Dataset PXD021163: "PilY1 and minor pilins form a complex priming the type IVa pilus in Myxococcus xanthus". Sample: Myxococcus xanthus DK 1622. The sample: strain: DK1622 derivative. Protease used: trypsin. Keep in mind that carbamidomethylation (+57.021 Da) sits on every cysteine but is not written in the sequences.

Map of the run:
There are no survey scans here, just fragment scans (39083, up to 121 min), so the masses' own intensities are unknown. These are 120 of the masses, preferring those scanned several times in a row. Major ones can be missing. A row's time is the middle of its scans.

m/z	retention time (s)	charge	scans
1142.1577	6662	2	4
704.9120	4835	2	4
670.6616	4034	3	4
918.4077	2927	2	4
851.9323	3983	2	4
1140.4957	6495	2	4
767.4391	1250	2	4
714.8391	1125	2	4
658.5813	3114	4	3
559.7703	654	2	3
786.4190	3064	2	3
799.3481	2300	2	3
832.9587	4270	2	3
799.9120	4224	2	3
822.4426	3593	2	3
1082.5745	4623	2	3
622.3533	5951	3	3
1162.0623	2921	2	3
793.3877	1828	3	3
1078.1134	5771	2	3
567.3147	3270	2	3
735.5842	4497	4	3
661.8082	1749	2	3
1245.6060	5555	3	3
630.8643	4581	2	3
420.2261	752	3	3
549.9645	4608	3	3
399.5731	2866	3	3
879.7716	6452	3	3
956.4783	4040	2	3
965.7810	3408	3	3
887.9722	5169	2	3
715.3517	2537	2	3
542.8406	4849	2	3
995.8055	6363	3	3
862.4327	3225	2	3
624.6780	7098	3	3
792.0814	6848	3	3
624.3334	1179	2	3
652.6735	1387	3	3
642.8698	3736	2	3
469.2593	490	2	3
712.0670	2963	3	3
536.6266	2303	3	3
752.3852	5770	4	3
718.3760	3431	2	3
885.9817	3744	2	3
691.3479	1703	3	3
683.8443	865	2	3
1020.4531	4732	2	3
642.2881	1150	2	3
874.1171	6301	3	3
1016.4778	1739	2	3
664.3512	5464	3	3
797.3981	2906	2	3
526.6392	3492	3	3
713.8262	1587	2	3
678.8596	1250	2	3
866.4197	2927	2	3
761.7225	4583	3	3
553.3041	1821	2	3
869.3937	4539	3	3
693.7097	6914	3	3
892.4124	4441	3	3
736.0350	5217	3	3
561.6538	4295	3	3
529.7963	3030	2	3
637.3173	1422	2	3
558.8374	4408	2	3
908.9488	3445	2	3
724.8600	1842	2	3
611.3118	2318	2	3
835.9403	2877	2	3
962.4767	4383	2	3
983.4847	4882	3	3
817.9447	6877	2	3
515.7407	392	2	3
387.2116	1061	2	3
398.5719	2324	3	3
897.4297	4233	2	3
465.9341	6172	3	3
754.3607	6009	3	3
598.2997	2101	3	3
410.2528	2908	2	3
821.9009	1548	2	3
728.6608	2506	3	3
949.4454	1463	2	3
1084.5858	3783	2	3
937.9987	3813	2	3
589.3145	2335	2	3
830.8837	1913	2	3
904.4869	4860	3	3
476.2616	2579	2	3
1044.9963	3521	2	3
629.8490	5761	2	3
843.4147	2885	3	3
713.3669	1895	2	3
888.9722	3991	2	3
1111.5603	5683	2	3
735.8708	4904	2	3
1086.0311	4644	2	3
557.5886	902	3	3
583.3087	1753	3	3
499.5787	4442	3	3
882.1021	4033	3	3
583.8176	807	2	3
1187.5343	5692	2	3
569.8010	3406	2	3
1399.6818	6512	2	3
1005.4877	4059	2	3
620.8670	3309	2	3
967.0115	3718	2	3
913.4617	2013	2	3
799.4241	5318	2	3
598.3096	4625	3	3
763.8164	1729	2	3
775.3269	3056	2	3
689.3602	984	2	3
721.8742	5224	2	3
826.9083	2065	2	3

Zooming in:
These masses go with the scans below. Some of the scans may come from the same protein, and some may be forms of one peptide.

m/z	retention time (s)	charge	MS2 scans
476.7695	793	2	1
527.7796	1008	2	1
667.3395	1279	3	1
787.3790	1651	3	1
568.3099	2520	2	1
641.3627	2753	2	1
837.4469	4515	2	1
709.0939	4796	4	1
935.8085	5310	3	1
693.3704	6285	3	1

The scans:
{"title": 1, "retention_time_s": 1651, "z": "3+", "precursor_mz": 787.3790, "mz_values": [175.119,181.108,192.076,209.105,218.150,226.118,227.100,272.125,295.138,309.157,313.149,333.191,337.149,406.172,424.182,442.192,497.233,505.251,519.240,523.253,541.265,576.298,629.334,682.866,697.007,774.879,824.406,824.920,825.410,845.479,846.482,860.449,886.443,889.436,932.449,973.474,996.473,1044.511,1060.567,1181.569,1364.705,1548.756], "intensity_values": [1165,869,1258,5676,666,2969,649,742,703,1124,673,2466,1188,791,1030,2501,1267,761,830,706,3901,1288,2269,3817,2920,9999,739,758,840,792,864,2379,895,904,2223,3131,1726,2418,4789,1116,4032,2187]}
What it could be:
- AAEPGASEVPAAGAHASGAEGPAASAR (prob. 90%)
Ion assignments:
175.119,y_1
226.118,int. PGA
272.125,b_3
313.149,int. PGAS
333.191,y_3
442.192,int. PGASE
497.233,b_6
505.251,int. PAAGAH
541.265,int. PGASEV
629.334,y_7
697.007,y_24+++
774.879,y_18++
824.406,y_19++
886.443,y_10
932.449,y_21++
973.474,y_11
996.473,y_23++
1044.511,y_12
1181.569,y_13
1548.756,y_18

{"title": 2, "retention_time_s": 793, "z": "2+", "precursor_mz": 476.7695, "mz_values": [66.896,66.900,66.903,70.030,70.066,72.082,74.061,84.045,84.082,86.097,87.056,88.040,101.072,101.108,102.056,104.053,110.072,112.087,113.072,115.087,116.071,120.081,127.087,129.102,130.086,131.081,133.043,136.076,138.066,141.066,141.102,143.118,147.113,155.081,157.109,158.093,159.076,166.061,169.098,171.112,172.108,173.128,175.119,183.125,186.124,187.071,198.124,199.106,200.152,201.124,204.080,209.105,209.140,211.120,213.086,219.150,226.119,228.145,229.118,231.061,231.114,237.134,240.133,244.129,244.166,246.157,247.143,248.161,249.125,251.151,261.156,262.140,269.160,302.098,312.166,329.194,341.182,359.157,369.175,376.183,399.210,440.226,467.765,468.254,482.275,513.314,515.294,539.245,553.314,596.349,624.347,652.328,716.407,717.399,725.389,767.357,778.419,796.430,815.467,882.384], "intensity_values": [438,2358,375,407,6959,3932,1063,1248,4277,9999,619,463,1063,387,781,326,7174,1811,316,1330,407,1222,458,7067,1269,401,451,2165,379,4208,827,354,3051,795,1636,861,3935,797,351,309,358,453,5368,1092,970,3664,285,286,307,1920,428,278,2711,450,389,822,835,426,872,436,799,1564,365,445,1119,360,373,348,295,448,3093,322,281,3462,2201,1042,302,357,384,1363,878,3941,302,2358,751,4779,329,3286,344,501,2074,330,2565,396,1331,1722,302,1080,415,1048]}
What it could be:
- RAPDLAPGR (prob. 99%)
Ion assignments:
70.066,imm(P)
86.097,imm(L/I)
88.040,imm(D)
112.087,imm(R-NH3)
157.109,y_1-H2O
158.093,y_1-NH3
175.119,y_1
200.152,a_2
211.120,b_2-NH3
226.119,int. APG
228.145,b_2
312.166,y_3-NH3
329.194,y_3
440.226,b_4
467.765,precursor-H2O++
468.254,precursor-NH3++
513.314,y_5
553.314,b_5
596.349,a_6
624.347,b_6
725.389,y_7
778.419,b_8
796.430,y_8

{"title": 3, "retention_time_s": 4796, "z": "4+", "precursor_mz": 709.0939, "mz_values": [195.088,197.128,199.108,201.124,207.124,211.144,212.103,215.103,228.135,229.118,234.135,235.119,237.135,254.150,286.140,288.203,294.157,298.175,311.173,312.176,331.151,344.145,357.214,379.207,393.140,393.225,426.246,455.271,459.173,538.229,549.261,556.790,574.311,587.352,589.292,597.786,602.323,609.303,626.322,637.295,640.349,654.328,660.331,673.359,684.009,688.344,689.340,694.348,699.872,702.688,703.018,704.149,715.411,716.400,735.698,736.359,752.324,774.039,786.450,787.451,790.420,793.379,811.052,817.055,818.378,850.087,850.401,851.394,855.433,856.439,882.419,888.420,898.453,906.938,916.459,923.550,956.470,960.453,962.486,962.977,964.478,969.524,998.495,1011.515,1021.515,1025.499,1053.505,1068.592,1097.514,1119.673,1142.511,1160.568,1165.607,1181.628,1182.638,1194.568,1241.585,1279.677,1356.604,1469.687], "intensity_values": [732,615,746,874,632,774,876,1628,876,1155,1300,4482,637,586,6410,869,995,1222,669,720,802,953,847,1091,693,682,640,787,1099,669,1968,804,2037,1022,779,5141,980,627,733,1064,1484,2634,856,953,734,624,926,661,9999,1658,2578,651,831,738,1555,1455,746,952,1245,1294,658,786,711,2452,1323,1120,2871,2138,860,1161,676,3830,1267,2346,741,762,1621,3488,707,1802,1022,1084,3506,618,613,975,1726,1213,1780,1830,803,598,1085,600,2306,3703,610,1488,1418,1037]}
What it could be:
- GLDVEDVGHVINYDLPHAAEDYVHR (prob. 99%)
Ion assignments:
286.140,b_3
294.157,int. VGH
312.176,y_2
344.145,int. DVE
393.140,int. NYD
393.225,int. VGHV
459.173,int. DVED
549.261,y_9++
574.311,y_4
597.786,y_10++
654.328,y_11++
689.340,y_5
735.698,y_19+++
774.039,y_20+++
793.379,y_13++
817.055,y_21+++
818.378,y_6
850.087,y_22+++
850.401,y_14++
888.420,y_23+++
906.938,y_15++
956.470,y_16++
960.453,y_8
1053.505,y_18++
1097.514,y_9
1160.568,y_20++
1194.568,y_10

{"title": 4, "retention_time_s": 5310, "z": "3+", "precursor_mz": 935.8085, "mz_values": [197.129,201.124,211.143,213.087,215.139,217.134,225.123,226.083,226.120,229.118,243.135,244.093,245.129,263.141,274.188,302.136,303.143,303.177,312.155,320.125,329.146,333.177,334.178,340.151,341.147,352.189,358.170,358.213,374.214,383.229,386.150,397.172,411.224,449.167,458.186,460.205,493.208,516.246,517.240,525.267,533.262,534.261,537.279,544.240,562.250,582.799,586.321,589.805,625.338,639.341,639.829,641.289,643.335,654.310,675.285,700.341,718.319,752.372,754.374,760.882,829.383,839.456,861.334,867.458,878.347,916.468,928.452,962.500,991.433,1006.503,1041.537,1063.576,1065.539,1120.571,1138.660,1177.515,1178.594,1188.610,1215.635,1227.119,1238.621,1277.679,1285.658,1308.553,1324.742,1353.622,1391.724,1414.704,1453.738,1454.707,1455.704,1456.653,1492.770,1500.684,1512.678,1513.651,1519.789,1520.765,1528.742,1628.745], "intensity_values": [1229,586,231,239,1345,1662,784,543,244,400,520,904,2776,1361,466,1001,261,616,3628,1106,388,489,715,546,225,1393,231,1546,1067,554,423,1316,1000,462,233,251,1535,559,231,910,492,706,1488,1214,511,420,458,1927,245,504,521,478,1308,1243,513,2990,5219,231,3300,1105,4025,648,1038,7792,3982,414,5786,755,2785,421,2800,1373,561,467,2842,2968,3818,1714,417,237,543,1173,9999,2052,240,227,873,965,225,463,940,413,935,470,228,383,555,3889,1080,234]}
What it could be:
- LPEREEIPVDVNEPFIVEYYAQR (prob. 99%)
Ion assignments:
197.129,int. PV
201.124,int. VE-CO
211.143,b_2
215.139,int. EI-CO
217.134,int. PF-CO
225.123,int. EI-H2O
226.083,int. NE-H2O
229.118,int. VE
243.135,int. EI
244.093,int. NE
245.129,int. PF
303.177,y_2
312.155,int. PVD
329.146,int. DVN
341.147,int. NEP
358.213,int. PFI
374.214,y_3
411.224,int. PVDV
458.186,int. DVNE
525.267,int. PVDVN
537.279,y_4
544.240,int. EREE
586.321,int. PFIVE
589.805,b_10++
625.338,b_5
639.341,b_11++
641.289,int. PEREE
643.335,y_10++
654.310,int. PVDVNE
700.341,y_5
752.372,b_13-NH3++
754.374,b_6
760.882,b_13++
829.383,y_6
867.458,b_7
928.452,y_7
1041.537,y_8
1063.576,b_9
1178.594,b_10
1188.610,y_9
1277.679,b_11
1285.658,y_10
1391.724,b_12
1414.704,y_11
1492.770,a_13
1520.765,b_13
1528.742,y_12

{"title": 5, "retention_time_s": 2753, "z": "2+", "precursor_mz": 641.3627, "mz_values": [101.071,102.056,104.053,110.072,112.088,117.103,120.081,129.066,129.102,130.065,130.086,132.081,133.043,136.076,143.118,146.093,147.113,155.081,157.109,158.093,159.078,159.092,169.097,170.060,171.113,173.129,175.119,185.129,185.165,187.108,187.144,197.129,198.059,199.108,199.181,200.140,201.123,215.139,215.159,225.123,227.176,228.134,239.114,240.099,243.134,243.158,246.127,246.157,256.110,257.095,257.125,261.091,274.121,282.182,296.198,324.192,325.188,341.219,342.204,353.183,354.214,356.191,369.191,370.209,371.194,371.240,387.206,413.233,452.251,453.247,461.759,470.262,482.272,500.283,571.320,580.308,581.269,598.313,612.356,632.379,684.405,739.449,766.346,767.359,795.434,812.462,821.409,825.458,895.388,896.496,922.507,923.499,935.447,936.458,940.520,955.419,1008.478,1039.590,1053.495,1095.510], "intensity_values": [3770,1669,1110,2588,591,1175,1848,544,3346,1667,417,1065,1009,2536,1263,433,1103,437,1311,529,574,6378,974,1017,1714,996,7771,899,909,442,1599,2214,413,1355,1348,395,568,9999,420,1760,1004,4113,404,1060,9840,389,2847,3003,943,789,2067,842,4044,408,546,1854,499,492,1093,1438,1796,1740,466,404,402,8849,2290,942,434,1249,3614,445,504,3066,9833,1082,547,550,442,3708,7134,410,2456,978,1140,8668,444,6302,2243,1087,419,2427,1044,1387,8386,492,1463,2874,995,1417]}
What it could be:
- ELVQQIAEPVR (prob. 99%)
Ion assignments:
101.071,imm(Q)
102.056,a_1
112.088,imm(R-NH3)
157.109,y_1-H2O
158.093,y_1-NH3
175.119,y_1
185.129,int. IA
197.129,int. PV
200.140,int. VQ-CO
215.139,a_2
225.123,b_2-H2O
228.134,int. VQ
243.134,b_2
257.125,int. QQ
324.192,b_3-H2O
341.219,int. LVQ
342.204,b_3
354.214,y_3-NH3
356.191,int. VQQ
370.209,int. QQI
371.240,y_3
452.251,b_4-H2O
461.759,y_8-H2O++
470.262,b_4
482.272,y_4-H2O
500.283,y_4
571.320,y_5
580.308,b_5-H2O
684.405,y_6
795.434,y_7-NH3
812.462,y_7
922.507,y_8-H2O
923.499,y_8-NH3
940.520,y_8
1039.590,y_9

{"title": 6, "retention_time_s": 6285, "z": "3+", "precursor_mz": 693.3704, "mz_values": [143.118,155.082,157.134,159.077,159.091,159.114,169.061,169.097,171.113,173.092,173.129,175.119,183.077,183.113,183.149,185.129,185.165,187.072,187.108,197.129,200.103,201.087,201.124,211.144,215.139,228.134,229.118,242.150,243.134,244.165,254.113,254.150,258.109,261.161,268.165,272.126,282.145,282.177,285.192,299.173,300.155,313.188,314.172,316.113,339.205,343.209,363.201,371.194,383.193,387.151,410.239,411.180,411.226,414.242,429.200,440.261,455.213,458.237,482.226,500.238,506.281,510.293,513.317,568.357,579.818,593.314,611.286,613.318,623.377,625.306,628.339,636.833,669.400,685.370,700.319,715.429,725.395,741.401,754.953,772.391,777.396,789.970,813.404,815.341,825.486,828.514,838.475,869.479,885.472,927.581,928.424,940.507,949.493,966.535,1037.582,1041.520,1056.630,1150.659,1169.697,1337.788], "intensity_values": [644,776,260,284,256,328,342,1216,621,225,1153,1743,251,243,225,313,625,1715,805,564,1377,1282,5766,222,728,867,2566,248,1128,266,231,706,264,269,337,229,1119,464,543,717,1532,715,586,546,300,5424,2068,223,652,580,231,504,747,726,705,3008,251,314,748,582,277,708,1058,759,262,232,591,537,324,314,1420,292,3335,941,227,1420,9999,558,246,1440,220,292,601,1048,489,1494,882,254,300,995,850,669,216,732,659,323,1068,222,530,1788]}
What it could be:
- DIAEANAELLAQLPGIDPAR picked at isotope +1 (prob. 90%)
Ion assignments:
143.118,int. GI-CO
155.082,int. PG
157.134,int. IA-CO
169.097,int. PA
171.113,int. GI
173.092,int. AE-CO
175.119,y_1
183.077,int. AE-H2O
183.149,int. LP-CO
185.129,int. IA
200.103,int. AQ
201.087,int. AE
201.124,a_2
211.144,int. LP
215.139,int. EL-CO
229.118,b_2
242.150,int. QL
243.134,int. EL
254.113,int. AEA-H2O
268.165,int. LPG
272.126,int. AEA
282.145,b_3-H2O
300.155,b_3
313.188,int. LAQ
314.172,int. IAE
339.205,int. QLP
343.209,y_3
363.201,y_7++
383.193,int. PGID
410.239,int. AQLP
411.226,y_8-NH3++
429.200,b_4
458.237,y_4
482.226,b_5-H2O
500.238,b_5
510.293,y_10-H2O++
623.377,y_12-H2O++
628.339,y_6
725.395,y_7
838.475,y_8
966.535,y_9
1037.582,y_10
1150.659,y_11

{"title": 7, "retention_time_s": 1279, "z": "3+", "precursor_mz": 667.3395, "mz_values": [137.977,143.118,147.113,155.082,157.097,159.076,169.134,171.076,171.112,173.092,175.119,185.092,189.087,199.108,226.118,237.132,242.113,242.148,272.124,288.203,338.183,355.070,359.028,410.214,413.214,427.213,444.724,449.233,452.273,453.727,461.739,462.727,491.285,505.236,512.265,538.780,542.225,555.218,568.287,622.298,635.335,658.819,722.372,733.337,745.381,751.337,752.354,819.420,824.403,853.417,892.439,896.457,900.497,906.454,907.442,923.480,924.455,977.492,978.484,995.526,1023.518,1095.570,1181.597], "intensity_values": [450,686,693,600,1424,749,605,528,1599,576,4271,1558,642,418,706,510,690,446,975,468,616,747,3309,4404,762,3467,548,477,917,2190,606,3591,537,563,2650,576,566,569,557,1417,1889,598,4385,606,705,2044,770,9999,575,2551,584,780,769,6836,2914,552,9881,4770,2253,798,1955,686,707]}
What it could be:
- TPSRPEGGAAVASPSGSSGSLK (prob. 90%)
Ion assignments:
147.113,y_1
157.097,int. PS-CO
159.076,int. AS
171.112,a_2
185.092,int. PS
199.108,b_2
242.113,int. PSG
242.148,int. AAV
272.124,int. SPS
410.214,y_9++
427.213,b_9++
444.724,y_10-H2O++
453.727,y_10++
462.727,b_10++
491.285,y_5
512.265,b_11++
538.780,y_12++
635.335,y_7
722.372,y_8
819.420,y_9
853.417,b_9
892.439,y_20-H2O++
896.457,a_10
906.454,y_10
907.442,b_10-NH3
924.455,b_10
977.492,y_11
995.526,a_11
1023.518,b_11
1181.597,b_13

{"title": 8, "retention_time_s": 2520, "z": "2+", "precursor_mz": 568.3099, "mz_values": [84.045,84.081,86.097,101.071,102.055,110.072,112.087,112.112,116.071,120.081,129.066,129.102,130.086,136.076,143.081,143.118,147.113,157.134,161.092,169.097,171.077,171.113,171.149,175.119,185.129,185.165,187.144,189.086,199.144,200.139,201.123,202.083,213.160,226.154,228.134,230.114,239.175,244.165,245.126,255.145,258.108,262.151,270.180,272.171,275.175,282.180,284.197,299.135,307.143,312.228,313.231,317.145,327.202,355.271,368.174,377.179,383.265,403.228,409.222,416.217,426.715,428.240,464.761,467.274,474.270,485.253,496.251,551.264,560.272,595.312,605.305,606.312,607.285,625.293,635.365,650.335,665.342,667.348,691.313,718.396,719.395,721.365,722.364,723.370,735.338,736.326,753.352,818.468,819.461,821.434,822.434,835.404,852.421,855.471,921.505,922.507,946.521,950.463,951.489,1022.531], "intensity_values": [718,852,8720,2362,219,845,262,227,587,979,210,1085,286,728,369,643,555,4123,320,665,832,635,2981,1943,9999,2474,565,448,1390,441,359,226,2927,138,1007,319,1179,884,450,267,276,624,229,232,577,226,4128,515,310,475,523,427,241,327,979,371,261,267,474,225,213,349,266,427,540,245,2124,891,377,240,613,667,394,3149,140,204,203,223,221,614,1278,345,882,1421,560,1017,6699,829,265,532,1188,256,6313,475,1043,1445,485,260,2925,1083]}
What it could be:
- LAVVQESFSR (prob. 99%)
Ion assignments:
84.045,imm(E-H2O)
86.097,imm(L/I)
101.071,imm(Q)
102.055,imm(E)
112.087,imm(R-NH3)
120.081,imm(F)
143.118,int. AV-CO
157.134,a_2
171.113,int. AV
171.149,int. VV-CO
175.119,y_1
185.129,b_2
199.144,int. VV
200.139,int. VQ-CO
228.134,int. VQ
230.114,int. QE-CO
245.126,y_2-NH3
258.108,int. QE
262.151,y_2
270.180,int. AVV
284.197,b_3
327.202,int. VVQ
355.271,a_4
368.174,y_6-H2O++
377.179,y_6++
383.265,b_4
409.222,y_3
426.715,y_7++
496.251,y_4
607.285,y_5-H2O
625.293,y_5
735.338,y_6-H2O
736.326,y_6-NH3
753.352,y_6
852.421,y_7
951.489,y_8
1022.531,y_9

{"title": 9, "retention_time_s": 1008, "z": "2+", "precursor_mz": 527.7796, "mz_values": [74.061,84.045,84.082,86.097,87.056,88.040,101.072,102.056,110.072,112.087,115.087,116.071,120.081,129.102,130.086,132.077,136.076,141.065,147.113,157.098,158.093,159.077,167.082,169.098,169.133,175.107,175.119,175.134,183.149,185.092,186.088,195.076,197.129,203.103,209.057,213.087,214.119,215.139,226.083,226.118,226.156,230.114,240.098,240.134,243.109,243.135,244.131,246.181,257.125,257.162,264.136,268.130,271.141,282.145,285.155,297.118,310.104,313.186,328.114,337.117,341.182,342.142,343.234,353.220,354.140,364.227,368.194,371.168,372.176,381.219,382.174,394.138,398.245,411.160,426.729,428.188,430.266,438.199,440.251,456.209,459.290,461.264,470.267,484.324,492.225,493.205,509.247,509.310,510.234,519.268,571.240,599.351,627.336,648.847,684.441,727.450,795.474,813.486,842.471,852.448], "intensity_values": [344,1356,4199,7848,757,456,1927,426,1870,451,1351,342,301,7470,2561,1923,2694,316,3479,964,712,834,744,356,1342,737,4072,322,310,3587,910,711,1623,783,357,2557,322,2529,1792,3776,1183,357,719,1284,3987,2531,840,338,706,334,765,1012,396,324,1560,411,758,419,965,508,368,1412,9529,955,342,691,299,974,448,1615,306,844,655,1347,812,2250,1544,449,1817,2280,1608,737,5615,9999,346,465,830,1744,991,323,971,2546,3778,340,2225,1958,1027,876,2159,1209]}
What it could be:
- DPDKDPVLR (prob. 99%)
Ion assignments:
84.082,imm(K-NH3)
86.097,imm(L/I)
88.040,a_1
112.087,imm(R-NH3)
158.093,y_1-NH3
175.119,y_1
185.092,a_2
195.076,b_2-H2O
213.087,b_2
310.104,b_3-H2O
328.114,b_3
341.182,int. PDK
364.227,y_6++
438.199,b_4-H2O
440.251,int. KDPV
456.209,b_4
461.264,y_8-H2O++
470.267,y_8++
484.324,y_4
519.268,precursor-NH3++
571.240,b_5
599.351,y_5
727.450,y_6
842.471,y_7

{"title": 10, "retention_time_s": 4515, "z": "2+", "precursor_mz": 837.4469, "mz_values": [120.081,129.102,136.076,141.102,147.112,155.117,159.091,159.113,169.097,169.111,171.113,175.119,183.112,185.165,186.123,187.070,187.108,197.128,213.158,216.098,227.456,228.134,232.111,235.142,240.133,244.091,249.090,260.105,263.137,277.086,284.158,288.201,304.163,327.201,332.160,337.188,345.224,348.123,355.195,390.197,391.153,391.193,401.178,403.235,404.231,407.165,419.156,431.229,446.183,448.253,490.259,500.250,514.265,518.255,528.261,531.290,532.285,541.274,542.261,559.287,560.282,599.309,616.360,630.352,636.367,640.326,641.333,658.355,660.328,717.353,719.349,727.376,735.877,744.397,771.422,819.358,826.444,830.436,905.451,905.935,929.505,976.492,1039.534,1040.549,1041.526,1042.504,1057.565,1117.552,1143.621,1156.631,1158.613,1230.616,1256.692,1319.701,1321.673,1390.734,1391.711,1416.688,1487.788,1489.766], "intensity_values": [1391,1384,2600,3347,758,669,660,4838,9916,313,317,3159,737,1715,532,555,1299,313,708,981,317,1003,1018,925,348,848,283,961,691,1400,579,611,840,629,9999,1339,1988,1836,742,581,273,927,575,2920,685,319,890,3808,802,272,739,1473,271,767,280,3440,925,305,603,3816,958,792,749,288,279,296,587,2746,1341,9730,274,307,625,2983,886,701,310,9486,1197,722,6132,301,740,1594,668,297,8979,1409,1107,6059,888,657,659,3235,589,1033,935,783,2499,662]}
What it could be:
- SVPAYVQVLGEGEGLR (prob. 99%)
Ion assignments:
136.076,imm(Y)
159.113,a_2
169.097,b_2-H2O
171.113,int. LG
175.119,y_1
185.165,int. VL-CO
187.070,int. GE
187.108,b_2
197.128,int. VP
213.158,int. VL
228.134,int. VQ
235.142,int. YV-CO
244.091,int. GEG
263.137,int. YV
284.158,b_3
288.201,y_2
327.201,a_4
332.160,int. PAY
337.188,b_4-H2O
345.224,y_3
355.195,b_4
431.229,int. VPAY
500.250,b_5-H2O
514.265,y_5-NH3
531.290,y_5
559.287,int. PAYVQ
658.355,int. PAYVQV
660.328,y_6
717.353,y_7
727.376,b_7-H2O
735.877,y_14-NH3++
744.397,y_14++
826.444,b_8-H2O
830.436,y_8
929.505,y_9
1057.565,y_10
1156.631,y_11
1319.701,y_12
1390.734,y_13
1487.788,y_14

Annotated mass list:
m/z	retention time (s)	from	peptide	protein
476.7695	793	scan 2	RAPDLAPGR	rhlE
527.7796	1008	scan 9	DPDKDPVLR	rpsD2
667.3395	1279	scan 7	TPSRPEGGAAVASPSGSSGSLK	pkn11
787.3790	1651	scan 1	AAEPGASEVPAAGAHASGAEGPAASAR	pkn11
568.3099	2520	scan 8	LAVVQESFSR	rpsD2
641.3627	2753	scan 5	ELVQQIAEPVR	rhlE
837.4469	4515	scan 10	SVPAYVQVLGEGEGLR	rpsD2
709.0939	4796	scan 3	GLDVEDVGHVINYDLPHAAEDYVHR	rhlE
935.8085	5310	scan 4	LPEREEIPVDVNEPFIVEYYAQR	rpsD2
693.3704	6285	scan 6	DIAEANAELLAQLPGIDPAR picked at isotope +1	nusA

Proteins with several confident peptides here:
- Scans 1 and 7: 2 peptides of non-specific serine/threonine protein kinase (pkn11, Q1D8A1). These scans cover residues 466-487 and 516-542 of its 791 residues.
- Scans 2, 3 and 5: 3 peptides of ATP-dependent RNA helicase (rhlE, Q1D9Z4). These scans cover residues 81-91, 302-326 and 400-408 of its 418 residues.
- Scans 4, 8, 9 and 10: 4 peptides of Small ribosomal subunit protein uS4B (rpsD2, Q1CXF1). These scans cover residues 26-34, 154-163, 168-183 and 187-209 of its 210 residues.